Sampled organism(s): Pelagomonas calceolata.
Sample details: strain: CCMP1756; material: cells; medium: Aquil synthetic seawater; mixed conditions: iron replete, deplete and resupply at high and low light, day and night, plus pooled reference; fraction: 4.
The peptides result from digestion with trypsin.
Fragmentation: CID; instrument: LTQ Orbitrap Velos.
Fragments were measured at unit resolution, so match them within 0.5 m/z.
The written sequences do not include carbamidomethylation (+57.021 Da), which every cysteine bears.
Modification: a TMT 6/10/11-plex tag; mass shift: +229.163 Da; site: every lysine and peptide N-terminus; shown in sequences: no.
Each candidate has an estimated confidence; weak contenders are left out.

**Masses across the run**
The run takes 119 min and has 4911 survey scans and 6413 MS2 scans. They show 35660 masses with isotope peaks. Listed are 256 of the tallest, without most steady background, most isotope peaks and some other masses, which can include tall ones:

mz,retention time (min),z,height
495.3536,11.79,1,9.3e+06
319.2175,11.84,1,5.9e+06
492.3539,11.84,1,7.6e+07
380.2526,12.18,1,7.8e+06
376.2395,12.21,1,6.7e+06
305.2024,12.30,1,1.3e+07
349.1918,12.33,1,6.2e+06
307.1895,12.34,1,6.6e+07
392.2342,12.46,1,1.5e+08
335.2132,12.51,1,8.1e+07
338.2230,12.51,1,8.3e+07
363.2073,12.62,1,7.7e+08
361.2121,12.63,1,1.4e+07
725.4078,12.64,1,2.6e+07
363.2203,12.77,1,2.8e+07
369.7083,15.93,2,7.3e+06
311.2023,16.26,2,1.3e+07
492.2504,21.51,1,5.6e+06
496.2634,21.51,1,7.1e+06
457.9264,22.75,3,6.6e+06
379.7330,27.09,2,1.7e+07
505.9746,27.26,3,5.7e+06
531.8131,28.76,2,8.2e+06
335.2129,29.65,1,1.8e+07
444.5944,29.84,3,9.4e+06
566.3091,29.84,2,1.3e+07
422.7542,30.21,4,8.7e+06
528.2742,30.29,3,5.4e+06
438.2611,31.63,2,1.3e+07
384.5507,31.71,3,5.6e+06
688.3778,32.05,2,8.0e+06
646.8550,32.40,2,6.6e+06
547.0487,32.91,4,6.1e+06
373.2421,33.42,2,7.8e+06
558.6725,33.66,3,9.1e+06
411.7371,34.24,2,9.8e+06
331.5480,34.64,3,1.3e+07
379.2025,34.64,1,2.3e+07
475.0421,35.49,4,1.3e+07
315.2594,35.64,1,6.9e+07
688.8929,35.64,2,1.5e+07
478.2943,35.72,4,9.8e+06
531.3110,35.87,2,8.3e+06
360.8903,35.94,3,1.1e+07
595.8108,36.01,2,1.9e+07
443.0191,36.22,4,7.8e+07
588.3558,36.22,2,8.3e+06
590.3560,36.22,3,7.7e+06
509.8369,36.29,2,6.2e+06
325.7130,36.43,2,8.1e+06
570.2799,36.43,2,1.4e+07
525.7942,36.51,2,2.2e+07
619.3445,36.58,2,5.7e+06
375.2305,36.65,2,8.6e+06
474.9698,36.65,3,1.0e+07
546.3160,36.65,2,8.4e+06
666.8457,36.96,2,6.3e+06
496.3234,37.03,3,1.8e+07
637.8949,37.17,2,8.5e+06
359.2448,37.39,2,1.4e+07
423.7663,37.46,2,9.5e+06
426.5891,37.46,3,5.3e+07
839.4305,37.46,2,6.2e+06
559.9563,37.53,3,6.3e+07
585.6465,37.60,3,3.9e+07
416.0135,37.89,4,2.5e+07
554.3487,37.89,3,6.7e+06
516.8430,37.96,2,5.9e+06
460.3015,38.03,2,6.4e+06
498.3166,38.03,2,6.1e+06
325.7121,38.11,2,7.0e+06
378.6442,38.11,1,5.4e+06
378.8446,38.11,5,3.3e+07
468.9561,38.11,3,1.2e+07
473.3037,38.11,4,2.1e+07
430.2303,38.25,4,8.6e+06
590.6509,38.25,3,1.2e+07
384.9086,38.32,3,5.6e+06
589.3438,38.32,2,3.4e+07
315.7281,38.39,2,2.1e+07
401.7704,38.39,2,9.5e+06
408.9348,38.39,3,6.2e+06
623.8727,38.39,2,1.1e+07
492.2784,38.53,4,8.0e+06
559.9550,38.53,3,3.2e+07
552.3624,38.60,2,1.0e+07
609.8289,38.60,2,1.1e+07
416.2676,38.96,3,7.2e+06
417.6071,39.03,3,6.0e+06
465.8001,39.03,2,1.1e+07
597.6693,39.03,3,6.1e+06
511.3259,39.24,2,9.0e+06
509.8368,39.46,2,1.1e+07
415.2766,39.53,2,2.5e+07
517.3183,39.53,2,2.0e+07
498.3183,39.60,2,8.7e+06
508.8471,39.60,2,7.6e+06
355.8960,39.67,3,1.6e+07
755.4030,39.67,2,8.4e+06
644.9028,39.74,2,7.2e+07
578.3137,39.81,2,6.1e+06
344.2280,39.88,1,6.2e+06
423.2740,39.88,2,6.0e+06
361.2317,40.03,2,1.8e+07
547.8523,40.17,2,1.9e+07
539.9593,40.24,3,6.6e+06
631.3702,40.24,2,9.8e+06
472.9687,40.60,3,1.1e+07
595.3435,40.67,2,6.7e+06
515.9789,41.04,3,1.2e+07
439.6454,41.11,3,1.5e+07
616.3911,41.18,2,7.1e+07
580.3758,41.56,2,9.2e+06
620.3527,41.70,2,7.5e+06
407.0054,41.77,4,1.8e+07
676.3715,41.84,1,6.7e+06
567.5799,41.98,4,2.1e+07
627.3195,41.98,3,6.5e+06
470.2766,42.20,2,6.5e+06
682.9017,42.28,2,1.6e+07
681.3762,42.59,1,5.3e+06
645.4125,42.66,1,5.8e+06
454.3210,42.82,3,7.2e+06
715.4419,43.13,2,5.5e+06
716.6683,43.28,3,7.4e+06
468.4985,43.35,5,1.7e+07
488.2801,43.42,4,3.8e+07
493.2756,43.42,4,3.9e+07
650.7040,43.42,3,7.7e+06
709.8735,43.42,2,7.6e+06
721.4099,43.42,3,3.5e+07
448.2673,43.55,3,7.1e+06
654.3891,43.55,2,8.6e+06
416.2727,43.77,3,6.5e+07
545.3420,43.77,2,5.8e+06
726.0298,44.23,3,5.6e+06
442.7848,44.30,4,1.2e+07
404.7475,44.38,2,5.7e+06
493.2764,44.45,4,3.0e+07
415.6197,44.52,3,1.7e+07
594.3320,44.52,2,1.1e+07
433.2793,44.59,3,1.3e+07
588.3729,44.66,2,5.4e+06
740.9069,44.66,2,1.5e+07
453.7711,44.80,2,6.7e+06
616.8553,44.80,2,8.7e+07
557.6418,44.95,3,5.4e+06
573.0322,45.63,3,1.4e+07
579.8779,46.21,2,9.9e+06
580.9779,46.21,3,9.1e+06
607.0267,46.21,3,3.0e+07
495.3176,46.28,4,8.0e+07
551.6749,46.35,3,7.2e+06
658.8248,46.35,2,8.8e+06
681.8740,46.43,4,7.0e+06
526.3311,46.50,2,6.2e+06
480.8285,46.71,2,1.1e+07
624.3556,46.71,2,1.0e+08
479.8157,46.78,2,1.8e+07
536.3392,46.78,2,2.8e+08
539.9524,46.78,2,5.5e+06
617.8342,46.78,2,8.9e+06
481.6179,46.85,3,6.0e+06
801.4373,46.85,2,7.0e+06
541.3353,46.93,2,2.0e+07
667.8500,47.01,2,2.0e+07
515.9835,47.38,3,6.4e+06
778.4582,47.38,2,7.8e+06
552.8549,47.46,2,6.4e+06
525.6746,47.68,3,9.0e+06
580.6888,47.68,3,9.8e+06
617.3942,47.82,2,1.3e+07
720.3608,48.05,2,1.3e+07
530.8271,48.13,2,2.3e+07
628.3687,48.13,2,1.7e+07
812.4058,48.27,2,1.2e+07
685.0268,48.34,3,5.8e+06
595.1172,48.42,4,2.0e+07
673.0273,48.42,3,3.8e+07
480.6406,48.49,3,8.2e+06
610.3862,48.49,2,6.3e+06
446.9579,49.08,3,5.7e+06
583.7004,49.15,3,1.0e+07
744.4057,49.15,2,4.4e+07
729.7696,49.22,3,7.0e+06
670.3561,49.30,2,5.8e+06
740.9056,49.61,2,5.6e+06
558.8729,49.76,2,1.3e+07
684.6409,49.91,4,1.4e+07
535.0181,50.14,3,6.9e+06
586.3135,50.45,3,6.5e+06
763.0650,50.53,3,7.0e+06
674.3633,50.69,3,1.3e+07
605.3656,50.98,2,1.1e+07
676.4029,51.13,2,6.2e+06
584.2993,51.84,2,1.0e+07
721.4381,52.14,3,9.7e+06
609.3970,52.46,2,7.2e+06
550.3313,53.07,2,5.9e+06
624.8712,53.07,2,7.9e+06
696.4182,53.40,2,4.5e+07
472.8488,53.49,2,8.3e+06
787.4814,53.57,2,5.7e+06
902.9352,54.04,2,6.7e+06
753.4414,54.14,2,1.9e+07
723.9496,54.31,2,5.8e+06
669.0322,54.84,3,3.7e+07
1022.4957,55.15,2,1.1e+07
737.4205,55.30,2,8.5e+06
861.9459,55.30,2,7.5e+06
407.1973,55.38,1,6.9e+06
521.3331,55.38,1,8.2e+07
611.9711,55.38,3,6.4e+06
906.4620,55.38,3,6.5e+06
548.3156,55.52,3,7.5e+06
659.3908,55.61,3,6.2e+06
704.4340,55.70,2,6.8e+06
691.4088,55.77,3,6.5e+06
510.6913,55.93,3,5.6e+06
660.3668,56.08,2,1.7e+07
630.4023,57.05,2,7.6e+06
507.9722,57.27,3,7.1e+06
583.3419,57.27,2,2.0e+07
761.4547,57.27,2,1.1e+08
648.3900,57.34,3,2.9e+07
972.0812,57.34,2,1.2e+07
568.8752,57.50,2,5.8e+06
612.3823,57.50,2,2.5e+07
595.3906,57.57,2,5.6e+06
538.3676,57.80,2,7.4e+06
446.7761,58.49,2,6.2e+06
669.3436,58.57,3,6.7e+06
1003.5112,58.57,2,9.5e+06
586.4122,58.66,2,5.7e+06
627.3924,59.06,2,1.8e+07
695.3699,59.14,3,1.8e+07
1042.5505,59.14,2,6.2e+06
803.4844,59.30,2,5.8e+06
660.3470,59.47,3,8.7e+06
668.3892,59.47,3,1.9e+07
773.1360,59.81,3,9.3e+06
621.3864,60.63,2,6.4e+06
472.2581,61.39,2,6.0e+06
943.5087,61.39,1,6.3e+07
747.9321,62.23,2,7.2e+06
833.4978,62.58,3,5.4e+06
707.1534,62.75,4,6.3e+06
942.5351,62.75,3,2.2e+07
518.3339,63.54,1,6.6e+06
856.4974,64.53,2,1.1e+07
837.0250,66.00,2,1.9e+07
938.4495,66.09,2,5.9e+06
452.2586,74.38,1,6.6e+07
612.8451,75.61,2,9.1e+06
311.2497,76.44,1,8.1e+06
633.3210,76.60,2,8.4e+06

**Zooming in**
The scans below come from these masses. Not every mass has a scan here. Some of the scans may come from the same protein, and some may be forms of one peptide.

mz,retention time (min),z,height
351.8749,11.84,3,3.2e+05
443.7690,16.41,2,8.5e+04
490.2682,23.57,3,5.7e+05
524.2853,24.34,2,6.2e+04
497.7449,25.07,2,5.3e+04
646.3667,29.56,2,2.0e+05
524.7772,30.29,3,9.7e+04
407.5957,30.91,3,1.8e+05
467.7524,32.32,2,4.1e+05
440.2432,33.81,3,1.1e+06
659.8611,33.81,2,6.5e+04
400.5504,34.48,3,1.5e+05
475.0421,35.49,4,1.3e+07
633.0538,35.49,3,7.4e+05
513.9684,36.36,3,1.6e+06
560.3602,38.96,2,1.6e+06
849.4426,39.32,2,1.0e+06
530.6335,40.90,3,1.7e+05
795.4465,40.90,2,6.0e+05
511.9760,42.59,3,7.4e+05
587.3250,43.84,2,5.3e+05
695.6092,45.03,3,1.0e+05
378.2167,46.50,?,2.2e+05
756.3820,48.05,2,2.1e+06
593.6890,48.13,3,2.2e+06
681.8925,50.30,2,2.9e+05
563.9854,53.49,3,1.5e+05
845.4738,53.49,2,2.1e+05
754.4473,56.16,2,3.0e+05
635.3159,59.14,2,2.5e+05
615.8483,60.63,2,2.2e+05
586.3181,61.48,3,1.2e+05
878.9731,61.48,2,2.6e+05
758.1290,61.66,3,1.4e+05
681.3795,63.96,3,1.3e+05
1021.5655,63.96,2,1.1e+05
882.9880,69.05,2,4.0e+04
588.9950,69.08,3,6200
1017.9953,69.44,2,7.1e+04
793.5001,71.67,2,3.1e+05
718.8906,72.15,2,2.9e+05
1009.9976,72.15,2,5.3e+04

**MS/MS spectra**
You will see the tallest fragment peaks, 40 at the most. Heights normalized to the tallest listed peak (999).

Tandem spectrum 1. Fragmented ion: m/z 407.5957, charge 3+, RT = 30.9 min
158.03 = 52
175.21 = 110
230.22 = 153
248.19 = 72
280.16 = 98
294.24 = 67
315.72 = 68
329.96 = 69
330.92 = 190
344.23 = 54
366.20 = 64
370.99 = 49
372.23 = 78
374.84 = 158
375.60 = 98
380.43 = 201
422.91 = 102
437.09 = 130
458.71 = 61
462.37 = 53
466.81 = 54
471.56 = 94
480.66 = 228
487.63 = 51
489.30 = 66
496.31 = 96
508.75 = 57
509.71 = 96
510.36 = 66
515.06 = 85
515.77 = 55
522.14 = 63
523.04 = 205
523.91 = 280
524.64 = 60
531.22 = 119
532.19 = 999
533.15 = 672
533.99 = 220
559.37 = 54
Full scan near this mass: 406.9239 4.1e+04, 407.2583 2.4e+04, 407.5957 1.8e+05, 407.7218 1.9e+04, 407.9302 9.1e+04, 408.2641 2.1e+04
Sequence: KATLSSR
Assignment confidence: 0.99
Protein: Histone H2B (PECAL_1P13530, A0A8J2WQN5)
Assignments: 175.21: y1, 380.43: b3++, 437.09: b4++, 462.37: y4, 480.66: b5++, 515.06: b6-H2O++, 523.91: b6++, 559.37: a1

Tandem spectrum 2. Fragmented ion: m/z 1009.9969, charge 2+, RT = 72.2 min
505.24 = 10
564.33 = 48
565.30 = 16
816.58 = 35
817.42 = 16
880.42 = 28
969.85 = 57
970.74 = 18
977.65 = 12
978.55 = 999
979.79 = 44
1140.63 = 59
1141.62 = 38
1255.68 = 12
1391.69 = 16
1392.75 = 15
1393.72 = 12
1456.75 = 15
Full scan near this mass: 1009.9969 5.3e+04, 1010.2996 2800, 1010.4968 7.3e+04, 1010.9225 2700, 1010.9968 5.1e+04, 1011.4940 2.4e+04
Sequence: GMSIM[Oxidation]NSFINDIFER
Assignment confidence: 0.55
Alternatives: GM[Oxidation]SIMNSFINDIFER (0.05)
Protein: Histone H2B (PECAL_1P13530, A0A8J2WQN5), if the peptide is right
Assignments for the leading candidate: 505.24: b3, 564.33: y4, 565.30: y4 iso1, 1140.63: y9, 1141.62: y9 iso1

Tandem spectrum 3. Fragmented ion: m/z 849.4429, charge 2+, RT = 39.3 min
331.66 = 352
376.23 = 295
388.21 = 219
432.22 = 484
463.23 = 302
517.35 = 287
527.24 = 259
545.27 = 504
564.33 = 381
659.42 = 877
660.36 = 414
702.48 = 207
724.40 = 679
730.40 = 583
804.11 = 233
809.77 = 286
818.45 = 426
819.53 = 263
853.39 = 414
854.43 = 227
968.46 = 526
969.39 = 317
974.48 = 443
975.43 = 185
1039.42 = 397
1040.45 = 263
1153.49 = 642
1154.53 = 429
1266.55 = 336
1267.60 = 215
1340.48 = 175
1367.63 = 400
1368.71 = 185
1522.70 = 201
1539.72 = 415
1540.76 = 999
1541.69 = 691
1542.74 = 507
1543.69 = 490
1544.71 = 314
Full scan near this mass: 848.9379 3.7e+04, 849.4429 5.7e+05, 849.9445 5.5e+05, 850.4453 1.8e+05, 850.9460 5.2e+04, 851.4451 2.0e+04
Sequence: TTLNADECTSK
Assignment confidence: 0.99
Protein: Uncharacterized protein (PECAL_2P09180, A0A8J2SJ65)
Assignments: 376.23: y1, 432.22: b2, 463.23: y2, 517.35: a3, 527.24: b3-H2O, 545.27: b3, 564.33: y3, 659.42: b4, 660.36: b4 iso1, 702.48: a5, 724.40: y4, 730.40: b5, 853.39: y5, 854.43: y5 iso1, 968.46: y6, 969.39: y6 iso1, 974.48: b7, 975.43: b7 iso1, 1039.42: y7, 1040.45: y7 iso1, 1153.49: y8, 1154.53: y8 iso1, 1266.55: y9, 1267.60: y9 iso1, 1367.63: y10, 1368.71: y10 iso1

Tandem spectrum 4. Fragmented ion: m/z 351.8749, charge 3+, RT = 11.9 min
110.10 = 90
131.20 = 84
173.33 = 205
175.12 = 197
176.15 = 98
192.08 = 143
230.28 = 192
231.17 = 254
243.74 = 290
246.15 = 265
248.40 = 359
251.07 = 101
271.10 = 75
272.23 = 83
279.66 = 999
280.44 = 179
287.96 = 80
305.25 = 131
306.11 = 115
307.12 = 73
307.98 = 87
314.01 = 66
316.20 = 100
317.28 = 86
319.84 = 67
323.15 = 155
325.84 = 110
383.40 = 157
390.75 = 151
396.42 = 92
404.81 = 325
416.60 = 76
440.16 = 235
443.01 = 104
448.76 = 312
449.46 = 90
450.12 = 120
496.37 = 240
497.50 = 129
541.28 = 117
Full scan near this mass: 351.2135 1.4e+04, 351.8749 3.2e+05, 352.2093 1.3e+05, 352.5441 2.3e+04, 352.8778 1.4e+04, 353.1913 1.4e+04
Sequence: RGDLHAR
Assignment confidence: 0.98
Protein: 50S ribosomal protein L17 (PCAL00307_LOCUS22425, A0A7S4A8H1)
Assignments: 110.10: Imm-H, 175.12: y1, 246.15: y2, 248.40: y4++, 279.66: b3++, 383.40: y3, 404.81: b5++, 440.16: b6++, 496.37: y4, 541.28: b3-NH3

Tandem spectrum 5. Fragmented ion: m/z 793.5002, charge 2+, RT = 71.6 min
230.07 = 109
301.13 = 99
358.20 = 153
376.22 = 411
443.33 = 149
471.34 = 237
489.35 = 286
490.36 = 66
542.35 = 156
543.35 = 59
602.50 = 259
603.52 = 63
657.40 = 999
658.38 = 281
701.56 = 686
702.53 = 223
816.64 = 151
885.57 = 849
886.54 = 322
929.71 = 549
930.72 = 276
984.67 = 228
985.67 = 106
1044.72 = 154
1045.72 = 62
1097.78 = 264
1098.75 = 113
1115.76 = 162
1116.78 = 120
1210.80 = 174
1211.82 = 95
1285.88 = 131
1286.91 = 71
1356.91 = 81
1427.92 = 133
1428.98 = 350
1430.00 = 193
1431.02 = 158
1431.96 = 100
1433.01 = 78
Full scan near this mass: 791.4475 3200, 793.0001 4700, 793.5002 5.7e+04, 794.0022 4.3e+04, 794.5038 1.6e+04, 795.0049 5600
Sequence: AGLADLDVLLK
Assignment confidence: 0.99
Protein: Uncharacterized protein (PCAL00307_LOCUS8418, A0A7S3ZT03)
Assignments: 301.13: b1, 358.20: b2, 376.22: y1, 443.33: a3, 471.34: b3, 489.35: y2, 490.36: y2 iso1, 542.35: b4, 543.35: b4 iso1, 602.50: y3, 603.52: y3 iso1, 657.40: b5, 658.38: b5 iso1, 701.56: y4, 702.53: y4 iso1, 816.64: y5, 885.57: b7, 886.54: b7 iso1, 929.71: y6, 930.72: y6 iso1, 984.67: b8, 985.67: b8 iso1, 1044.72: y7, 1045.72: y7 iso1, 1097.78: b9 or y8-H2O, 1115.76: y8, 1116.78: y8 iso1, 1210.80: b10, 1285.88: y10, 1286.91: y10 iso1

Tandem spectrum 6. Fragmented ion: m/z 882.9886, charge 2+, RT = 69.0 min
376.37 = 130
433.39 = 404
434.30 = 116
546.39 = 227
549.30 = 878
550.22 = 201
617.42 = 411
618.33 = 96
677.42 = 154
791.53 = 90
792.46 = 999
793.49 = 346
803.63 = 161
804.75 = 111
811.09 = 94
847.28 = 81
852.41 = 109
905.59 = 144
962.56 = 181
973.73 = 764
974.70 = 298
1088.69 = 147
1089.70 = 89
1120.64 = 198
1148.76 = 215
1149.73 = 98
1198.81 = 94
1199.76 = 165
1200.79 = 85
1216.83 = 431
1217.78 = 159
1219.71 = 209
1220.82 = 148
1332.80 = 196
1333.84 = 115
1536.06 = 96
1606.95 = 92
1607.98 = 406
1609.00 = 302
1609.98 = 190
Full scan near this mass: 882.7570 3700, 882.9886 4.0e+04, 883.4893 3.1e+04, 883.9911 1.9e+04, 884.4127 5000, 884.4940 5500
Sequence: GFDQDLGWALGK
Assignment confidence: 0.99
Protein: BspA family leucine-rich repeat surface protein (PCAL00307_LOCUS16131, A0A7S4A155)
Assignments: 376.37: y1, 433.39: y2, 434.30: b2, 546.39: y3, 549.30: b3, 550.22: b3 iso1, 617.42: y4, 618.33: y4 iso1, 677.42: b4, 792.46: b5, 793.49: b5 iso1, 803.63: y5, 905.59: b6, 962.56: b7, 973.73: y7, 974.70: y7 iso1, 1088.69: y8, 1089.70: y8 iso1, 1120.64: a8, 1148.76: b8, 1149.73: b8 iso1, 1198.81: y9-H2O, 1199.76: y9-NH3, 1200.79: y9-NH3 iso1, 1216.83: y9, 1217.78: y9 iso1, 1219.71: b9, 1220.82: b9 iso1, 1332.80: b10, 1333.84: b10 iso1

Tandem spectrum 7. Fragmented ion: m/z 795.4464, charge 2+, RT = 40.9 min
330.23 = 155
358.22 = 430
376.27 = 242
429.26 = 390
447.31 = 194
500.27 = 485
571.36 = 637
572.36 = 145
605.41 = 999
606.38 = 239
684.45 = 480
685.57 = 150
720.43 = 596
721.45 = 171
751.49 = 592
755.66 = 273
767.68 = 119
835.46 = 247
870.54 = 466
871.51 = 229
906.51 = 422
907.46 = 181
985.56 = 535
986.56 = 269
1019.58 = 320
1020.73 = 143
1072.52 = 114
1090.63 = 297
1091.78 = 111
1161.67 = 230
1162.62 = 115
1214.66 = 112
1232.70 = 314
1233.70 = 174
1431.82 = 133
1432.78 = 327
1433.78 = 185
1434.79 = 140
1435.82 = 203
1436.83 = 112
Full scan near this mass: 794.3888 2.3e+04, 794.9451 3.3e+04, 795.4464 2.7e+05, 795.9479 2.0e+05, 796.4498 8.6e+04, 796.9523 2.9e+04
Sequence: QAAALADDSAAK
Assignment confidence: 0.99
Protein: Plastid lipid-associated protein/fibrillin conserved domain-containing protein (PECAL_6P15250, A0A8J2WT73)
Assignments: 330.23: a1, 358.22: b1, 376.27: y1, 429.26: b2, 447.31: y2, 500.27: b3, 571.36: b4, 572.36: b4 iso1, 605.41: y4, 606.38: y4 iso1, 684.45: b5, 685.57: b5 iso1, 720.43: y5, 721.45: y5 iso1, 835.46: y6, 870.54: b7, 871.51: b7 iso1, 906.51: y7, 907.46: y7 iso1, 985.56: b8, 986.56: b8 iso1, 1019.58: y8, 1020.73: y8 iso1, 1072.52: b9, 1090.63: y9, 1091.78: y9 iso1, 1161.67: y10, 1162.62: y10 iso1, 1214.66: b11, 1232.70: y11, 1233.70: y11 iso1

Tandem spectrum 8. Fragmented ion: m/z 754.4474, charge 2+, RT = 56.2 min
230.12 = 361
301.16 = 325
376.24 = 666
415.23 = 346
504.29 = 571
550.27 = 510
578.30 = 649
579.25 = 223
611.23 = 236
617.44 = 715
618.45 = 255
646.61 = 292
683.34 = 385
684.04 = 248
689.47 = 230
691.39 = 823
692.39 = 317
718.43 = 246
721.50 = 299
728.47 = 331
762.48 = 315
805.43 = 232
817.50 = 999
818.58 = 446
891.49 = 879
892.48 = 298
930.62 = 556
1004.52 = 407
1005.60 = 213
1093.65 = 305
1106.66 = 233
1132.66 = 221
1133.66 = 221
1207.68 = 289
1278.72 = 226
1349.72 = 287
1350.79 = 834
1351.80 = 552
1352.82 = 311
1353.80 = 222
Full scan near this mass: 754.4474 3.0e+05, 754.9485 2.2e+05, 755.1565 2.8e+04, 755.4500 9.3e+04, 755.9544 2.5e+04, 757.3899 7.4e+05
Sequence: ANYLAELQK
Assignment confidence: 0.99
Protein: Uncharacterized protein (PECAL_1P33260, A0A8J2SAV0)
Assignments: 301.16: b1, 376.24: y1, 415.23: b2, 504.29: y2, 550.27: a3, 578.30: b3, 579.25: b3 iso1, 617.44: y3, 618.45: y3 iso1, 691.39: b4, 692.39: b4 iso1, 762.48: b5, 817.50: y5, 818.58: y5 iso1, 891.49: b6, 892.48: b6 iso1, 930.62: y6, 1004.52: b7, 1005.60: b7 iso1, 1093.65: y7, 1132.66: b8, 1207.68: y8

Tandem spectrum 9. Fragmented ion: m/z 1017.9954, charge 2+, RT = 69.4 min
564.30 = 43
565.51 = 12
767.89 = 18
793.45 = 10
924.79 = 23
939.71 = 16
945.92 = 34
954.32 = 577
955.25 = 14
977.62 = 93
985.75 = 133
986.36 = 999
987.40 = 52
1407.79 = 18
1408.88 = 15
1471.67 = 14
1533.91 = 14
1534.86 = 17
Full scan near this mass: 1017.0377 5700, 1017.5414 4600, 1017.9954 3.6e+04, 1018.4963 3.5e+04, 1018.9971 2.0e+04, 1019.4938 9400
Sequence: GM[Oxidation]SIM[Oxidation]NSFINDIFER
Assignment confidence: 0.60
Protein: Histone H2B (PECAL_1P13530, A0A8J2WQN5), if the peptide is right
Assignments: 564.30: y4, 793.45: y6, 1471.67: b11

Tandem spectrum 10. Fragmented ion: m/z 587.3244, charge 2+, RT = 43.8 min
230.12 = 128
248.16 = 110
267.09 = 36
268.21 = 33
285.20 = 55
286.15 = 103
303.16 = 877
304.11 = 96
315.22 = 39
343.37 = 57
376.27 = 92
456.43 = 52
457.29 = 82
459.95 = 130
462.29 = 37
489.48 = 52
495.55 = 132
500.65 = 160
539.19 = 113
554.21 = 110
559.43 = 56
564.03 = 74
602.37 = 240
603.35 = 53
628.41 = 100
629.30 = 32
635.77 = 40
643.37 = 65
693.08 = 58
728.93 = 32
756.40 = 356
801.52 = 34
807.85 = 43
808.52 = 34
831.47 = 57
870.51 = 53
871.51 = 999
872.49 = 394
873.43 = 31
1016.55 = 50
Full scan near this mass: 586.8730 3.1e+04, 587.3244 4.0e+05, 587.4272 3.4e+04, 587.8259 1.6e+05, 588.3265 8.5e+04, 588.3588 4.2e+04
Sequence: INDALDQR
Assignment confidence: 0.85
Protein: Uncharacterized protein (PCAL00307_LOCUS336, A0A7S4E2A8)
Assignments: 285.20: y2-H2O, 286.15: y2-NH3, 303.16: y2, 315.22: a1, 343.37: b1, 457.29: b2, 554.21: b3-H2O, 602.37: y5, 603.35: y5 iso1, 643.37: b4, 756.40: b5, 831.47: y7, 871.51: b6, 872.49: b6 iso1

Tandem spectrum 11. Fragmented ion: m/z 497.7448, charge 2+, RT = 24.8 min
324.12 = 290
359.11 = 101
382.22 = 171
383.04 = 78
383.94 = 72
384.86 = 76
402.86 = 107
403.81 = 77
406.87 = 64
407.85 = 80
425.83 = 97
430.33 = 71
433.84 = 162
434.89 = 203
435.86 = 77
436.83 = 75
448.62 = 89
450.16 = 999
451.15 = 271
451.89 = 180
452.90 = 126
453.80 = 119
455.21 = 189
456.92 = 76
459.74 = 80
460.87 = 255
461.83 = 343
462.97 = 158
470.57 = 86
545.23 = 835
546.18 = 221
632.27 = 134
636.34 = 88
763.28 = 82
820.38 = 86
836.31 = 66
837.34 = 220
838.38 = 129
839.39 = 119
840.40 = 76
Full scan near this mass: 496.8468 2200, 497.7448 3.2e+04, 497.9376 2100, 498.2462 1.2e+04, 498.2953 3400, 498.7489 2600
Sequence: EADSMGR
Assignment confidence: 0.99
Protein: PPM-type phosphatase domain-containing protein (PCAL00307_LOCUS15982, A0A7S4EAR1)
Assignments: 359.11: b1, 430.33: b2, 450.16: y4, 451.15: y4 iso1, 545.23: b3, 546.18: b3 iso1, 632.27: b4, 636.34: y6, 763.28: b5, 820.38: b6

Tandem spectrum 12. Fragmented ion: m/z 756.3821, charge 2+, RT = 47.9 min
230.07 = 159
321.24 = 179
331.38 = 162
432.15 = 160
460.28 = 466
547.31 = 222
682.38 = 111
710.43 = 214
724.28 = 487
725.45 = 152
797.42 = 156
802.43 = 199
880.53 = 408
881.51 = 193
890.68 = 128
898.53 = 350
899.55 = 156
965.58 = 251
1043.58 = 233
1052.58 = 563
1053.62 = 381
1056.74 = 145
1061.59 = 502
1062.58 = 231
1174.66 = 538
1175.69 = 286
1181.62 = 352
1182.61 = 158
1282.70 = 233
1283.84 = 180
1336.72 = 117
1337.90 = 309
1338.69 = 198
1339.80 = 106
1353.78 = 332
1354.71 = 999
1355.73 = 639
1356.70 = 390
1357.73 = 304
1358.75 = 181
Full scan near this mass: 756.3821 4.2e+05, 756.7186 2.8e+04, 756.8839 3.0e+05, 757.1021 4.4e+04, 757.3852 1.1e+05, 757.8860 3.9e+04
Sequence: TESYSTYIYR
Assignment confidence: 0.99
Protein: Histone H2B (PECAL_1P13530, A0A8J2WQN5)
Assignments: 321.24: y2-NH3, 331.38: b1, 460.28: b2, 547.31: b3, 682.38: a4, 710.43: b4, 797.42: b5, 802.43: y6, 880.53: b6-H2O, 881.51: b6-H2O iso1, 898.53: b6, 899.55: b6 iso1, 965.58: y7, 1043.58: b7-H2O, 1052.58: y8, 1053.62: y8 iso1, 1061.59: b7, 1062.58: b7 iso1, 1174.66: b8, 1175.69: b8 iso1, 1181.62: y9, 1182.61: y9 iso1

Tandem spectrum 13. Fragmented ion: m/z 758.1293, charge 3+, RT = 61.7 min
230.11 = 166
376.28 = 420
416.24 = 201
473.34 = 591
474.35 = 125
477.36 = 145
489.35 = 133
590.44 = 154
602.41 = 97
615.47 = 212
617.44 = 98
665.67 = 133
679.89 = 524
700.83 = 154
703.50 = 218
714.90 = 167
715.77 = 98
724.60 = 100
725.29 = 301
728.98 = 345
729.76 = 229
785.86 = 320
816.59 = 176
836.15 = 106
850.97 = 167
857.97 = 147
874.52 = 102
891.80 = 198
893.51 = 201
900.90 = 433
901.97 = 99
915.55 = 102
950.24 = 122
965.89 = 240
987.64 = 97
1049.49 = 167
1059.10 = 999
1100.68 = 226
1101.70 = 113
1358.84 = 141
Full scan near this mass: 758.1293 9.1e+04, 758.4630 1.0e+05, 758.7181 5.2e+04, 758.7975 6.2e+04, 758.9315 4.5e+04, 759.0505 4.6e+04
Sequence: LTEGELKQVLTEPK
Assignment confidence: 0.99
Protein: ClpX-type ZB domain-containing protein (PECAL_1P31420, A0A8J2S721)
Assignments: 376.28: y1, 416.24: a2, 473.34: y2, 474.35: y2 iso1, 602.41: y3, 615.47: b7++, 679.89: b8++, 700.83: y8++, 703.50: y4, 728.98: b9++, 785.86: b10++, 816.59: y5, 836.15: b11++, 850.97: y11++, 891.80: b12-H2O++, 900.90: b12++, 915.55: y6, 965.89: y13++

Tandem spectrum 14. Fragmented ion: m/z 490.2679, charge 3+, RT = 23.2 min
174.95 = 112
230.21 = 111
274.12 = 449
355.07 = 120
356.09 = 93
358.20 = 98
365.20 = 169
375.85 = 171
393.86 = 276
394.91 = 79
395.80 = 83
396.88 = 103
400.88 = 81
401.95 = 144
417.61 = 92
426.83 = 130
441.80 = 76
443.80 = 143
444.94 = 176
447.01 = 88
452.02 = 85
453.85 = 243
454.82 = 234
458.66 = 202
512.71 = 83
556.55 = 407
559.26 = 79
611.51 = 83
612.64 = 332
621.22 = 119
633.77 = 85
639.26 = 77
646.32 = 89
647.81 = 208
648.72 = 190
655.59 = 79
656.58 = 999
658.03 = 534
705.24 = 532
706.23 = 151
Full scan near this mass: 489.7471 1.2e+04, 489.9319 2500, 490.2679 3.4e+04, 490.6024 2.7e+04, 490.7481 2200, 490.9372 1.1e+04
Sequence: no peptide assigned

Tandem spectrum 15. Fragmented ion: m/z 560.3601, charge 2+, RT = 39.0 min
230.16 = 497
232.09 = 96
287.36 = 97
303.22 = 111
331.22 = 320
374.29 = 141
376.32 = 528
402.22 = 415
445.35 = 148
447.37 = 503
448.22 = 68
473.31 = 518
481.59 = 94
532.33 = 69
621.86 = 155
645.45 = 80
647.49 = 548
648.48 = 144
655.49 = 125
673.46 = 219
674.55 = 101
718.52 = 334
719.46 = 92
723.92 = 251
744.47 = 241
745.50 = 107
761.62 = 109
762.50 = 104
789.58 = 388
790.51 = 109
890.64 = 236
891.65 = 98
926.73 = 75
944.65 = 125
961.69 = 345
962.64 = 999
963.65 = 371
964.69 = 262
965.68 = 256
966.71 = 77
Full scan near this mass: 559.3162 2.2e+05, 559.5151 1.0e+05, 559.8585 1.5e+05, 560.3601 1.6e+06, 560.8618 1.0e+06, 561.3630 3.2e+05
Sequence: TAASLAK
Assignment confidence: 0.80
Protein: Proteasome subunit beta (PCAL00307_LOCUS22057, A0A6S8YMN1), if the peptide is right
Assignments: 303.22: a1, 331.22: b1, 374.29: a2, 376.32: y1, 402.22: b2, 445.35: a3, 447.37: y2, 448.22: y2 iso1, 473.31: b3, 532.33: a4, 645.45: a5, 647.49: y4, 648.48: y4 iso1, 655.49: b5-H2O, 673.46: b5, 674.55: b5 iso1, 718.52: y5, 719.46: y5 iso1, 744.47: b6, 745.50: b6 iso1, 789.58: y6, 790.51: y6 iso1

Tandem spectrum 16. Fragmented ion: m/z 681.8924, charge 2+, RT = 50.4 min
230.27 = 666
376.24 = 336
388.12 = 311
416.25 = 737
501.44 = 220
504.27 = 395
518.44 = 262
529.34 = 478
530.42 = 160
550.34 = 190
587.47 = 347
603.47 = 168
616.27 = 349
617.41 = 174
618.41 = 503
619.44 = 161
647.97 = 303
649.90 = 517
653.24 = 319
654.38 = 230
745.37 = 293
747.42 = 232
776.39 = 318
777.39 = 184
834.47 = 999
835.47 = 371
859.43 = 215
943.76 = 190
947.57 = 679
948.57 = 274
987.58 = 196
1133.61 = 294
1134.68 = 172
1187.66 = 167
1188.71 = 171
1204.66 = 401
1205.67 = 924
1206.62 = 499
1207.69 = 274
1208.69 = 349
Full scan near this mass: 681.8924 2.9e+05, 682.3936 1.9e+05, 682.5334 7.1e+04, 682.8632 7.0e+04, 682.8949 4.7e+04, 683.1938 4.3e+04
Sequence: WLSENGAK
Assignment confidence: 0.99
Protein: SET domain-containing protein (PECAL_4P08440, A0A8J2SJU3)
Assignments: 376.24: y1, 388.12: a1, 416.25: b1, 501.44: a2, 504.27: y3, 529.34: b2, 530.42: b2 iso1, 616.27: b3, 617.41: b3 iso1, 618.41: y4, 619.44: y4 iso1, 745.37: b4, 747.42: y5, 834.47: y6, 835.47: y6 iso1, 859.43: b5, 947.57: y7, 948.57: y7 iso1, 987.58: b7

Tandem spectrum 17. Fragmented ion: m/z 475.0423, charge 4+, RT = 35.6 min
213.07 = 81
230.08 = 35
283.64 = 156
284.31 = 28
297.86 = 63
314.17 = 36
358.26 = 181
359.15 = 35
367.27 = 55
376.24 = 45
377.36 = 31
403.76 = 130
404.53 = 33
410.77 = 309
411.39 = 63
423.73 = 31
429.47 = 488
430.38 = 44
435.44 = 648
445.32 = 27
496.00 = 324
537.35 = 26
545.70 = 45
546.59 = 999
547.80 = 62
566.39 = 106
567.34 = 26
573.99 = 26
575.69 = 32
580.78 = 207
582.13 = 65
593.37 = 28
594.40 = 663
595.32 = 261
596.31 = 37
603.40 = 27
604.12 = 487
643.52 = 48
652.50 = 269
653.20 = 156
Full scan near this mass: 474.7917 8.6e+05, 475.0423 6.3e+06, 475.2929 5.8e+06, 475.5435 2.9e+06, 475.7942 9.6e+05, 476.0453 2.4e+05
Sequence: QVHPDTGISKK
Assignment confidence: 0.99
Protein: Histone H2B (PECAL_1P13530, A0A8J2WQN5)
Assignments: 358.26: b1, 359.15: b1 iso1, 376.24: y1, 403.76: b5++, 410.77: y3++, 429.47: a2, 435.44: y8+++, 496.00: y5++, 546.59: y6++, 566.39: a3, 594.40: b3, 595.32: b3 iso1, 604.12: y7++, 652.50: y8++

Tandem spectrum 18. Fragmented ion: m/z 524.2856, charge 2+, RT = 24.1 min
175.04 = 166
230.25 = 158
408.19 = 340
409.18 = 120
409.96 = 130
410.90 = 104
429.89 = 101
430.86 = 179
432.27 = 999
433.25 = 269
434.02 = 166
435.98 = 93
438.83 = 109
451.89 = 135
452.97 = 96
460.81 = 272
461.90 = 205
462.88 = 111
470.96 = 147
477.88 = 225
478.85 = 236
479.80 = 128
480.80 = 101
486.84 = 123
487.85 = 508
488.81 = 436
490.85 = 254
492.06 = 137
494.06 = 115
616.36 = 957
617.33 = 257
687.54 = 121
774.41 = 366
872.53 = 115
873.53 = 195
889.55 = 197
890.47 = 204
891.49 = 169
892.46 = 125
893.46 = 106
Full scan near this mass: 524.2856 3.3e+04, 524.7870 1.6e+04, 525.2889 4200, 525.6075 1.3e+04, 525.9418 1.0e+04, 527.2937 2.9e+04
Sequence: AAEDSAVR
Assignment confidence: 0.55
Protein: Uncharacterized protein (PCAL00307_LOCUS19172, A0A7S4A4U5), if the peptide is right
Assignments: 175.04: y1, 432.27: y4, 433.25: y4 iso1, 616.36: b4, 617.33: b4 iso1, 774.41: b6, 873.53: b7

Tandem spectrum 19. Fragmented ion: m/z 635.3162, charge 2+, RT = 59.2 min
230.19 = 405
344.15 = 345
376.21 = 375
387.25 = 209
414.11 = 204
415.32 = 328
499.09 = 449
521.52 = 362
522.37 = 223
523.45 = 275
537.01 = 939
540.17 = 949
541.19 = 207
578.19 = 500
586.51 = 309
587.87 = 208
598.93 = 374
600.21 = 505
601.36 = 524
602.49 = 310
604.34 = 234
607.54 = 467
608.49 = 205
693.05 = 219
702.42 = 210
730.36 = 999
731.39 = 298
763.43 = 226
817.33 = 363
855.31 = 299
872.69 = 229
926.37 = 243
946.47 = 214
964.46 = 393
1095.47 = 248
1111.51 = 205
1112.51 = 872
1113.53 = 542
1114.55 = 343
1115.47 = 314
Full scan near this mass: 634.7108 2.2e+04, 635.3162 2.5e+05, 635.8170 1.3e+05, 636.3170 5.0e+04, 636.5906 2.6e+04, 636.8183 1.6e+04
Sequence: NAWESFMR
Assignment confidence: 0.98
Protein: Uncharacterized protein (PECAL_6P17360, A0A8J2X3X4)
Assignments: 344.15: b1, 387.25: a2, 415.32: b2, 540.17: y4, 541.19: y4 iso1, 601.36: b3, 730.36: b4, 731.39: b4 iso1, 817.33: b5, 855.31: y6, 926.37: y7, 946.47: b6-H2O, 964.46: b6, 1095.47: b7

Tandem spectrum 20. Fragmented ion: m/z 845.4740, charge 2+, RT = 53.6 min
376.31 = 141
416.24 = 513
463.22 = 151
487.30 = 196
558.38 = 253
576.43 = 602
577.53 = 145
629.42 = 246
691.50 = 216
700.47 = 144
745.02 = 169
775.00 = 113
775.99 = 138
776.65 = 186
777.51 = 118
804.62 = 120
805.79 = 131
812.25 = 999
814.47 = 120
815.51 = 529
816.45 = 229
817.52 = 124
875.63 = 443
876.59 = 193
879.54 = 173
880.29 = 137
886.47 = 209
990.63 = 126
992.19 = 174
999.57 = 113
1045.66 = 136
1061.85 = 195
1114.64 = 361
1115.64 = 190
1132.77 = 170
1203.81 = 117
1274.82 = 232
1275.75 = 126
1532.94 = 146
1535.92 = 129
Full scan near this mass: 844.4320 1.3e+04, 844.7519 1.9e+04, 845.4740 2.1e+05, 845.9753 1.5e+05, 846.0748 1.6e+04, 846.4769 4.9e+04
Sequence: ADAAAADAIDLSK
Assignment confidence: 0.99
Protein: a variant or close relative of Plastid lipid-associated protein/fibrillin conserved domain-containing protein (PECAL_6P15250, A0A8J2WT73)
Assignments: 376.31: y1, 416.24: b2, 487.30: b3, 558.38: b4, 576.43: y3, 577.53: y3 iso1, 629.42: b5, 691.50: y4, 700.47: b6, 804.62: y5, 815.51: b7, 816.45: b7 iso1, 875.63: y6, 876.59: y6 iso1, 886.47: b8, 990.63: y7, 999.57: b9, 1114.64: b10, 1115.64: b10 iso1, 1132.77: y9, 1203.81: y10, 1274.82: y11, 1275.75: y11 iso1

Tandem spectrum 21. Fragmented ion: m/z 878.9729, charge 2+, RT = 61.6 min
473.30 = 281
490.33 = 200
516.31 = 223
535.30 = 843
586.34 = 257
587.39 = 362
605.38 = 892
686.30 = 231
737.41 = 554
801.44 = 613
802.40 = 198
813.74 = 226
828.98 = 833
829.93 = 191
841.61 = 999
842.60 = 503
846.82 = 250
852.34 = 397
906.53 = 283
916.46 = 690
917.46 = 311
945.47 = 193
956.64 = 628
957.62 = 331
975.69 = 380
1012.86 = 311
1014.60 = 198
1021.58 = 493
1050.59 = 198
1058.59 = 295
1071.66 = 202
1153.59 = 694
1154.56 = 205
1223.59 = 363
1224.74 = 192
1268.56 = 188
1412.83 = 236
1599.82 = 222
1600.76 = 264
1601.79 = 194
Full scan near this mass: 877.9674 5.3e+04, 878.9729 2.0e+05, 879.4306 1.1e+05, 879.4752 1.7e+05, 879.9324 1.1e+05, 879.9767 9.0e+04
Sequence: DGGGAVDDAAVQALLR
Assignment confidence: 0.90
Protein: FHA domain-containing protein (PCAL00307_LOCUS16993, A0A7S4A2F4)
Assignments: 516.31: b4, 587.39: b5, 686.30: b6, 801.44: b7, 802.40: b7 iso1, 841.61: y8, 842.60: y8 iso1, 916.46: b8, 917.46: b8 iso1, 956.64: y9, 957.62: y9 iso1, 1058.59: b10, 1071.66: y10, 1412.83: y15

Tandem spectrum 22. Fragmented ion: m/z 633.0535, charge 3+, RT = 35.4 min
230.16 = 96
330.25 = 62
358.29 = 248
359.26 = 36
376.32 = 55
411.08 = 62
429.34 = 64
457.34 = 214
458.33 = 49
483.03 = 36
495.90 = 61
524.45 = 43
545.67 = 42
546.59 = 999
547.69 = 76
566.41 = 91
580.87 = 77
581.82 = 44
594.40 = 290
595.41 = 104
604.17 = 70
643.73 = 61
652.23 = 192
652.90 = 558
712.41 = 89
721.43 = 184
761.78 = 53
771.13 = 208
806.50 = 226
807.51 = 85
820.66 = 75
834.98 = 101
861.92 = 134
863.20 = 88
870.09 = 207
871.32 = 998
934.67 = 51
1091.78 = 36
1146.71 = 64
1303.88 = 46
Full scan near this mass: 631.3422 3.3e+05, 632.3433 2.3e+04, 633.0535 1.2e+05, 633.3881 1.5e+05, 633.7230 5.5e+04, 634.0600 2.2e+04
The same neutral mass as scan 17, in a different charge state and at about the same time. Recurring here: scan 17's b1, b3, y1, y3++, y5++, y6++, y7++ and y8++.
Sequence: QVHPDTGISKK
Assignment confidence: 0.99
Protein: Histone H2B (PECAL_1P13530, A0A8J2WQN5)
Assignments: 330.25: a1, 358.29: b1, 376.32: y1, 411.08: y3++, 429.34: a2, 457.34: b2, 458.33: b2 iso1, 483.03: b7++, 495.90: y5++, 546.59: y6++, 566.41: a3, 594.40: b3, 595.41: b3 iso1, 604.17: y7++, 652.90: y8++, 712.41: y9-NH3++ or y9-H2O++, 721.43: y9++, 806.50: b5, 807.51: b5 iso1, 820.66: y3, 1091.78: y6, 1146.71: b9-H2O, 1303.88: y8

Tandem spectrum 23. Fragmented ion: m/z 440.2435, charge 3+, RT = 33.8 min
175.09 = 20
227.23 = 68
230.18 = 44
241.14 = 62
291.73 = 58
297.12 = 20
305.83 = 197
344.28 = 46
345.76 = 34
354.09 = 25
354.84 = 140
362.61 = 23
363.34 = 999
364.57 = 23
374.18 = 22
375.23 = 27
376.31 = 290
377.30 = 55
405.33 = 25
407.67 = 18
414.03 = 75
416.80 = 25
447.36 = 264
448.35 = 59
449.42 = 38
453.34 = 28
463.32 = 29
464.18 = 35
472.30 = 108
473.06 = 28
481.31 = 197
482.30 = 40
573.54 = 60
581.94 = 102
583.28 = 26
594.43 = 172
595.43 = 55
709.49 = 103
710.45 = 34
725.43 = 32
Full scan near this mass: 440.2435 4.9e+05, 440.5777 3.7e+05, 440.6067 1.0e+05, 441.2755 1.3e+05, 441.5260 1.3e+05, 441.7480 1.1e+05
Sequence: NHEDFAK
Assignment confidence: 0.99
Protein: Phosphoglycerate kinase (PECAL_4P15220, A0A8J2WNG7)
Assignments: 241.14: b2++, 305.83: b3++, 344.28: b1, 363.34: b4++, 376.31: y1, 377.30: y1 iso1, 447.36: y2, 448.35: y2 iso1, 453.34: a2, 472.30: b6++, 481.31: b2, 482.30: b2 iso1, 594.43: y3, 595.43: y3 iso1, 709.49: y4, 710.45: y4 iso1, 725.43: b4

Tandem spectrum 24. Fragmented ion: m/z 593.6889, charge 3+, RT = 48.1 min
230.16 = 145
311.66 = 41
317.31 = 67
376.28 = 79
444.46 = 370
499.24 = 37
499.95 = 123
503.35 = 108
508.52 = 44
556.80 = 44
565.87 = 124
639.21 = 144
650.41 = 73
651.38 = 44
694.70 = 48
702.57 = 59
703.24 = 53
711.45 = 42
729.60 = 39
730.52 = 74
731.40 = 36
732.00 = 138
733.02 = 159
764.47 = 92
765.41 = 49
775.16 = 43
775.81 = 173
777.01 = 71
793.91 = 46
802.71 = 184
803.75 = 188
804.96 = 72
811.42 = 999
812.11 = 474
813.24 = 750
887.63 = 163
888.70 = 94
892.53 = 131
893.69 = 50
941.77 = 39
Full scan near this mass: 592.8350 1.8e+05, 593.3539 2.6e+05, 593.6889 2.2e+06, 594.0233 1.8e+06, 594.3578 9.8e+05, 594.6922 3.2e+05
Sequence: SWFNQPGKK
Assignment confidence: 0.99
Protein: 60S ribosomal protein L13 (PCAL00307_LOCUS21707, A0A7S4A7F1)
Assignments: 317.31: b1, 376.28: y1, 444.46: y4++, 503.35: b2, 508.52: y5++, 639.21: y7++, 650.41: b3, 702.57: b8++, 732.00: y8++, 764.47: b4, 765.41: b4 iso1, 887.63: y4, 888.70: y4 iso1, 892.53: b5, 893.69: b5 iso1

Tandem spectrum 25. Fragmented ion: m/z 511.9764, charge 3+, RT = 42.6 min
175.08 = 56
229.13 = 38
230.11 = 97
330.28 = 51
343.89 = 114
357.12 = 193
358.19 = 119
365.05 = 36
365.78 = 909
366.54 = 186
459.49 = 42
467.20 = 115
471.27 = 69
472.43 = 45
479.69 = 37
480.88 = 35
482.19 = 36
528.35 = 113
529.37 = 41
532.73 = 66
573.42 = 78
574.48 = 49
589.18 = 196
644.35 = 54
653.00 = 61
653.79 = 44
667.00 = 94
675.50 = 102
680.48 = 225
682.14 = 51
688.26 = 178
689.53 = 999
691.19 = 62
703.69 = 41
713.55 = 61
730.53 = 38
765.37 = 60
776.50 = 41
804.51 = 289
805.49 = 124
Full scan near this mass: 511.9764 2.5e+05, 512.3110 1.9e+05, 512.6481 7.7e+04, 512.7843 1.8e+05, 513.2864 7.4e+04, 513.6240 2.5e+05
Sequence: QIGFEPTKR
Assignment confidence: 0.99
Protein: Uncharacterized protein (PCAL00307_LOCUS7782, A0A6S8T4P3)
Assignments: 175.08: y1, 365.78: y4++, 471.27: b2, 528.35: b3, 529.37: b3 iso1, 589.18: y8++, 675.50: b4, 680.48: b8++, 730.53: y4, 804.51: b5, 805.49: b5 iso1

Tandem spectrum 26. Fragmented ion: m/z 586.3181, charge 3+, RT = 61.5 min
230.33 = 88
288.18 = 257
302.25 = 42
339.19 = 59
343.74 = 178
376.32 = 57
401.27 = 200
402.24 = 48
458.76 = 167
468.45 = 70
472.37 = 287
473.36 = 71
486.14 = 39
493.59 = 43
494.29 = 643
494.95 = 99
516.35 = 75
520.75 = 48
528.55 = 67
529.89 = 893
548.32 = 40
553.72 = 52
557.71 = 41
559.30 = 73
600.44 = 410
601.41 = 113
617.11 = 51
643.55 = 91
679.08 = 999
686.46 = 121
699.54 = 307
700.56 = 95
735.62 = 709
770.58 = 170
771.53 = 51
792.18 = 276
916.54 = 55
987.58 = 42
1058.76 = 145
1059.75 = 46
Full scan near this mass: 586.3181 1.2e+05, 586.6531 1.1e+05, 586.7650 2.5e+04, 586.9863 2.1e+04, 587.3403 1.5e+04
Same neutral mass as scan 21, at another charge and at about the same time. Shared peaks include that scan's b4, b6, b8 and b10.
Sequence: DGGGAVDDAAVQALLR
Assignment confidence: 0.99
Protein: FHA domain-containing protein (PCAL00307_LOCUS16993, A0A7S4A2F4)
Assignments: 230.33: b3++, 288.18: y2, 343.74: b6++, 401.27: y3, 458.76: b8++, 472.37: y4, 473.36: y4 iso1, 494.29: b9++, 516.35: b4, 520.75: b10-H2O++, 529.89: b10++, 600.44: y5, 601.41: y5 iso1, 643.55: b12++, 679.08: b13++, 686.46: b6, 699.54: y6, 700.56: y6 iso1, 735.62: b14++, 770.58: y7, 771.53: y7 iso1, 792.18: b15++, 916.54: b8, 987.58: b9, 1058.76: b10, 1059.75: b10 iso1

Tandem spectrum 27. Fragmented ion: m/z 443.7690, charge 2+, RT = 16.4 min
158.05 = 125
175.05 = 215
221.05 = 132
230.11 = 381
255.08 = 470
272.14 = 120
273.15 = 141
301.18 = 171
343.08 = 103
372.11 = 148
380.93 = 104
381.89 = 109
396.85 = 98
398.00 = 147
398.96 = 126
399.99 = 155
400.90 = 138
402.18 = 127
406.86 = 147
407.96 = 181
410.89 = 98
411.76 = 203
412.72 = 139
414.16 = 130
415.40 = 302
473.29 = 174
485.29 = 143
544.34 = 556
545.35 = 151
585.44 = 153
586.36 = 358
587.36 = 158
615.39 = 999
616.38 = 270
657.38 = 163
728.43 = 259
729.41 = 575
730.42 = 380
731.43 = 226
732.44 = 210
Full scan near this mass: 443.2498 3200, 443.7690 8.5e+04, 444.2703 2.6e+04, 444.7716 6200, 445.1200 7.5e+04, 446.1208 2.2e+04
Sequence: ATAAAPR
Assignment confidence: 0.99
Protein: AP-2 complex subunit alpha (PECAL_4P17320, A0A8J2SL67)
Assignments: 158.05: y1-NH3, 175.05: y1, 272.14: y2, 273.15: a1, 301.18: b1, 343.08: y3, 402.18: b2, 414.16: y4, 473.29: b3, 485.29: y5, 544.34: b4, 545.35: b4 iso1, 586.36: y6, 587.36: y6 iso1, 615.39: b5, 616.38: b5 iso1

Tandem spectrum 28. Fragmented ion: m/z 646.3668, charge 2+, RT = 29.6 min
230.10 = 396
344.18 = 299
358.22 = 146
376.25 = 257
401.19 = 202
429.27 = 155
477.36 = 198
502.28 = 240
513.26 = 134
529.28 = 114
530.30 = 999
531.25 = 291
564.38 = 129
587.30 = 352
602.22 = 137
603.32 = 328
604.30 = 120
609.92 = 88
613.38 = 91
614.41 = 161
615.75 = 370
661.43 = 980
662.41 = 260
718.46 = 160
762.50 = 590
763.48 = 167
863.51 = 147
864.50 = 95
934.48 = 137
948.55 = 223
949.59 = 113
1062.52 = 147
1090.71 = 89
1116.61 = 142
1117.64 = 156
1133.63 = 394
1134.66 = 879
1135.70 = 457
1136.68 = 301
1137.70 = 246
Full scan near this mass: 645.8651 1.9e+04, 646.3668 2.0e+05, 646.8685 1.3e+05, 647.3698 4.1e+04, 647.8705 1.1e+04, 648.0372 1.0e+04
Sequence: NGETPSTK
Assignment confidence: 0.99
Protein: Uncharacterized protein (PECAL_2P09180, A0A8J2SJ65)
Assignments: 344.18: b1, 358.22: y1-H2O, 376.25: y1, 401.19: b2, 477.36: y2, 502.28: a3, 513.26: b3-NH3, 530.30: b3, 531.25: b3 iso1, 564.38: y3, 613.38: b4-H2O, 614.41: b4-NH3, 661.43: y4, 662.41: y4 iso1, 762.50: y5, 763.48: y5 iso1, 948.55: y7, 949.59: y7 iso1

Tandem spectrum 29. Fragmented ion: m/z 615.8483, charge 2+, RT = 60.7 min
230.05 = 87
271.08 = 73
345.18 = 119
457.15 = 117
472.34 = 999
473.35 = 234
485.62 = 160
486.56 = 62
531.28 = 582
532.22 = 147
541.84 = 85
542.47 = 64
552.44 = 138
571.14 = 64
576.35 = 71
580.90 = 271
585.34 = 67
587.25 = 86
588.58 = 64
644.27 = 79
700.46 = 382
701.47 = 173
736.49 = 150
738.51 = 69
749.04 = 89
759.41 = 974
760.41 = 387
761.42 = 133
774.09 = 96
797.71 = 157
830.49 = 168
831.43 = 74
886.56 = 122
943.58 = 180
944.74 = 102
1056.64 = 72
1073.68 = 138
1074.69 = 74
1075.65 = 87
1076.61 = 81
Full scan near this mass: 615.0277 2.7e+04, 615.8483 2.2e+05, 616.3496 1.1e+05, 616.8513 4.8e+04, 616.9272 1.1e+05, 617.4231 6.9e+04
Sequence: DADLDALLR
Assignment confidence: 0.99
Protein: ADF-H domain-containing protein (PECAL_2P14090, A0A8J2WU34)
Assignments: 271.08: y2-NH3, 345.18: b1, 472.34: y4, 473.35: y4 iso1, 531.28: b3, 532.22: b3 iso1, 587.25: y5, 644.27: b4, 700.46: y6, 701.47: y6 iso1, 759.41: b5, 760.41: b5 iso1, 830.49: b6, 831.43: b6 iso1, 886.56: y8, 943.58: b7, 944.74: b7 iso1, 1056.64: b8

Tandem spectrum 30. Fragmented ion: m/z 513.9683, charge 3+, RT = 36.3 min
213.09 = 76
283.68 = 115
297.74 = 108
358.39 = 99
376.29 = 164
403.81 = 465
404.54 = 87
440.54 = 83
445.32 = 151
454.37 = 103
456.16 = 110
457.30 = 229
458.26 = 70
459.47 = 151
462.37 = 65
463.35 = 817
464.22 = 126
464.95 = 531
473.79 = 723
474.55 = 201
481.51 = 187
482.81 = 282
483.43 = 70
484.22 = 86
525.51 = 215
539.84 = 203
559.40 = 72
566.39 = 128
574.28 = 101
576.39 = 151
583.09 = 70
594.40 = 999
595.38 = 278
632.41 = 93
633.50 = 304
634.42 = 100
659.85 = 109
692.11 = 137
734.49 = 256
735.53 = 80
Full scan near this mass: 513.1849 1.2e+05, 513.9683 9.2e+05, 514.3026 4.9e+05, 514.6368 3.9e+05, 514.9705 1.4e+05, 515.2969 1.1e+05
Compared with scan 22, this peptide measures about 357.26 Da lighter. Recurring here: scan 22's b2, b3, b7++ and y1. Shifted by that mass, divided by the ion's charge: scan 22's y3 to 463.35 (y2 here), y6 to 734.49 (y5 here), y8++ to 473.79 (y7++ here).
Sequence: QVHPDTGISK
Assignment confidence: 0.99
Protein: Histone H2B (PECAL_1P13530, A0A8J2WQN5)
Assignments: 297.74: b3++, 376.29: y1, 403.81: b5++, 445.32: y2-H2O or b6-H2O++, 454.37: b6++, 457.30: b2, 458.26: b2 iso1, 463.35: y2, 464.22: y2 iso1, 464.95: y7-H2O++, 473.79: y7++, 482.81: b7++, 559.40: y3-NH3, 566.39: a3, 576.39: y3, 594.40: b3, 595.38: b3 iso1, 633.50: y4, 634.42: y4 iso1, 734.49: y5, 735.53: y5 iso1

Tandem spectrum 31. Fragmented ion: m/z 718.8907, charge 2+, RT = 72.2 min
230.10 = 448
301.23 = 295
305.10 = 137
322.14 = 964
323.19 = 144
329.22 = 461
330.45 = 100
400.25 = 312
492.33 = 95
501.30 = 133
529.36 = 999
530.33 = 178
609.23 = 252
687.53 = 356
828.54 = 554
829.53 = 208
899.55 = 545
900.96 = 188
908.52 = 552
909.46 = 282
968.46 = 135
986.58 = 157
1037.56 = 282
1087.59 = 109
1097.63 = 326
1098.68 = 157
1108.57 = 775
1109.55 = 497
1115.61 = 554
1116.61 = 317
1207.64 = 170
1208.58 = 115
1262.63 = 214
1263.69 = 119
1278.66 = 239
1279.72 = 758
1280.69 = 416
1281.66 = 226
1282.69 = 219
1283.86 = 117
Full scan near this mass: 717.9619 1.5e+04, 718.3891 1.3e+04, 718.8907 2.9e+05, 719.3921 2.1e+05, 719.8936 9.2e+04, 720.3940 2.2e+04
Sequence: VAEWIASEFR
Assignment confidence: 0.99
Protein: Uncharacterized protein (PECAL_2P09180, A0A8J2SJ65)
Assignments: 301.23: a1, 305.10: y5++ or y2-NH3, 322.14: y2, 329.22: b1, 400.25: b2, 501.30: a3, 529.36: b3, 530.33: b3 iso1, 609.23: y5, 828.54: b5, 829.53: b5 iso1, 899.55: b6, 908.52: y7, 909.46: y7 iso1, 968.46: b7-H2O, 986.58: b7, 1037.56: y8, 1087.59: a8, 1097.63: b8-H2O, 1098.68: b8-H2O iso1, 1108.57: y9, 1109.55: y9 iso1, 1115.61: b8, 1116.61: b8 iso1, 1262.63: b9, 1263.69: b9 iso1

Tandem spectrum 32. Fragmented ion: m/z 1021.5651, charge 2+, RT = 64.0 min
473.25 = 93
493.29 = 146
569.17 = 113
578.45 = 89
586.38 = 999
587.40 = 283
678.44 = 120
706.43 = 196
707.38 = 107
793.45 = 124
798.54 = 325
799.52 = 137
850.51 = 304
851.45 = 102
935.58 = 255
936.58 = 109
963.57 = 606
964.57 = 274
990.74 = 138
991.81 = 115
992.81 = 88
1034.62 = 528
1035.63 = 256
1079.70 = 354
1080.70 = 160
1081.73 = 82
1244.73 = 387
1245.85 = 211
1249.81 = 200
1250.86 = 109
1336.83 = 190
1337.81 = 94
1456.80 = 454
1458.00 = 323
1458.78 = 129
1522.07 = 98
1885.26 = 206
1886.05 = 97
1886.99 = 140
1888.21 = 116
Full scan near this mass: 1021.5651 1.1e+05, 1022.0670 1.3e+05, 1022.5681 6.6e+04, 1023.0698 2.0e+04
Sequence: GSFGQSGLAPLPDLAINR
Assignment confidence: 0.99
Protein: EF-hand domain-containing protein (PECAL_4P26360, A0A8J2SMK7)
Assignments: 473.25: y4, 493.29: a3, 578.45: b4, 586.38: y5, 587.40: y5 iso1, 678.44: a5, 706.43: b5, 707.38: b5 iso1, 793.45: b6, 798.54: y7, 799.52: y7 iso1, 850.51: b7, 851.45: b7 iso1, 935.58: a8, 963.57: b8, 964.57: b8 iso1, 1034.62: b9, 1035.63: b9 iso1, 1079.70: y10, 1080.70: y10 iso1, 1244.73: b11, 1245.85: b11 iso1, 1249.81: y12, 1250.86: y12 iso1, 1336.83: y13, 1337.81: y13 iso1, 1456.80: b13, 1458.00: b13 iso1, 1522.07: y15

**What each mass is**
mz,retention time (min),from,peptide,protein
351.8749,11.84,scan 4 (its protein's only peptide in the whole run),RGDLHAR,50S ribosomal protein L17 (A0A7S4A8H1) (rests on one peptide)
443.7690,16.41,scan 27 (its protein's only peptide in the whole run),ATAAAPR,AP-2 complex subunit alpha (A0A8J2SL67) (rests on one peptide)
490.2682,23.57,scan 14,unknown,-
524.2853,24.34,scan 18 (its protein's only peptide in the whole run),AAEDSAVR (uncertain),"Uncharacterized protein (A0A7S4A4U5), if the peptide is right (rests on one peptide)"
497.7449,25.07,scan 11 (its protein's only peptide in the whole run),EADSMGR,PPM-type phosphatase domain-containing protein (A0A7S4EAR1) (rests on one peptide)
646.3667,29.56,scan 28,NGETPSTK,Uncharacterized protein (A0A8J2SJ65)
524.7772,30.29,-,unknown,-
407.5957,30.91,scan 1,KATLSSR,Histone H2B (A0A8J2WQN5)
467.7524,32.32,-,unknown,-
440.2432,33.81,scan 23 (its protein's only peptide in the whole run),NHEDFAK,Phosphoglycerate kinase (A0A8J2WNG7) (rests on one peptide)
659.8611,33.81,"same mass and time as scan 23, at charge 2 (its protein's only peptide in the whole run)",NHEDFAK,Phosphoglycerate kinase (A0A8J2WNG7) (rests on one peptide)
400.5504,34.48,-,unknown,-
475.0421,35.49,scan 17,QVHPDTGISKK,Histone H2B (A0A8J2WQN5)
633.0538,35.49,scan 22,QVHPDTGISKK,Histone H2B (A0A8J2WQN5)
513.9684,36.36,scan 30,QVHPDTGISK,Histone H2B (A0A8J2WQN5)
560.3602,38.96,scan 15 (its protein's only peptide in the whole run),TAASLAK (uncertain),"Proteasome subunit beta (A0A6S8YMN1), if the peptide is right (rests on one peptide)"
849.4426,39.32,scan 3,TTLNADECTSK,Uncharacterized protein (A0A8J2SJ65)
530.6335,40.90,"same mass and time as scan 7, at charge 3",QAAALADDSAAK,Plastid lipid-associated protein/fibrillin conserved domain-containing protein (A0A8J2WT73)
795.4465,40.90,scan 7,QAAALADDSAAK,Plastid lipid-associated protein/fibrillin conserved domain-containing protein (A0A8J2WT73)
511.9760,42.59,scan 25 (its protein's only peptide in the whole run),QIGFEPTKR,Uncharacterized protein (A0A6S8T4P3) (rests on one peptide)
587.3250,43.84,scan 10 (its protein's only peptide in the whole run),INDALDQR,Uncharacterized protein (A0A7S4E2A8) (rests on one peptide)
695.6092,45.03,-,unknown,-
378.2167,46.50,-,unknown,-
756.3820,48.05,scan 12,TESYSTYIYR,Histone H2B (A0A8J2WQN5)
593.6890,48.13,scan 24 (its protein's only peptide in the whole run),SWFNQPGKK,60S ribosomal protein L13 (A0A7S4A7F1) (rests on one peptide)
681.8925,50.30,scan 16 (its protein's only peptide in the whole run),WLSENGAK,SET domain-containing protein (A0A8J2SJU3) (rests on one peptide)
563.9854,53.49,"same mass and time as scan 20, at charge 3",ADAAAADAIDLSK,a variant or close relative of Plastid lipid-associated protein/fibrillin conserved domain-containing protein (A0A8J2WT73)
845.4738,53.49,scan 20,ADAAAADAIDLSK,a variant or close relative of Plastid lipid-associated protein/fibrillin conserved domain-containing protein (A0A8J2WT73)
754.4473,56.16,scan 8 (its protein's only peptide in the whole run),ANYLAELQK,Uncharacterized protein (A0A8J2SAV0) (rests on one peptide)
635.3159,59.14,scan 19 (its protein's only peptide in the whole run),NAWESFMR,Uncharacterized protein (A0A8J2X3X4) (rests on one peptide)
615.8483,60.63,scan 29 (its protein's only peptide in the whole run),DADLDALLR,ADF-H domain-containing protein (A0A8J2WU34) (rests on one peptide)
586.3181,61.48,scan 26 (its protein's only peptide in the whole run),DGGGAVDDAAVQALLR,FHA domain-containing protein (A0A7S4A2F4) (rests on one peptide)
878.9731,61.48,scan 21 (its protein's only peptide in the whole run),DGGGAVDDAAVQALLR,FHA domain-containing protein (A0A7S4A2F4) (rests on one peptide)
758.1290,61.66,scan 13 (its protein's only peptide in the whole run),LTEGELKQVLTEPK,ClpX-type ZB domain-containing protein (A0A8J2S721) (rests on one peptide)
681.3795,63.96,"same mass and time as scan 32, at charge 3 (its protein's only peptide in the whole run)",GSFGQSGLAPLPDLAINR,EF-hand domain-containing protein (A0A8J2SMK7) (rests on one peptide)
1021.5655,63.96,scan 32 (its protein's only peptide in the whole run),GSFGQSGLAPLPDLAINR,EF-hand domain-containing protein (A0A8J2SMK7) (rests on one peptide)
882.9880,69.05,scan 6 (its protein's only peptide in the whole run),GFDQDLGWALGK,BspA family leucine-rich repeat surface protein (A0A7S4A155) (rests on one peptide)
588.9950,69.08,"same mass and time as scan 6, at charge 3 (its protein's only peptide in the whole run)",GFDQDLGWALGK,BspA family leucine-rich repeat surface protein (A0A7S4A155) (rests on one peptide)
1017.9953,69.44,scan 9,GM[Oxidation]SIM[Oxidation]NSFINDIFER (uncertain),"Histone H2B (A0A8J2WQN5), if the peptide is right"
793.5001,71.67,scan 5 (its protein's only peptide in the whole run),AGLADLDVLLK,Uncharacterized protein (A0A7S3ZT03) (rests on one peptide)
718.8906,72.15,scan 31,VAEWIASEFR,Uncharacterized protein (A0A8J2SJ65)
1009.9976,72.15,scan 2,GMSIM[Oxidation]NSFINDIFER (uncertain),"Histone H2B (A0A8J2WQN5), if the peptide is right"

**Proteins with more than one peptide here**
- Scans 1, 12, 17, 22 and 30: 4 peptides of Histone H2B (PECAL_1P13530, A0A8J2WQN5). These scans cover residues 26-35, 39-49 and 78-84 of its 116 residues. Scans 2 and 9 may belong here too.
- Scans 3, 28 and 31: 3 peptides of Uncharacterized protein (PECAL_2P09180, A0A8J2SJ65). These scans cover residues 243-252, 375-385 and 446-453 of its 830 residues.
- Scans 7 and 20: 2 peptides of Plastid lipid-associated protein/fibrillin conserved domain-containing protein (PECAL_6P15250, A0A8J2WT73) or of its close relatives.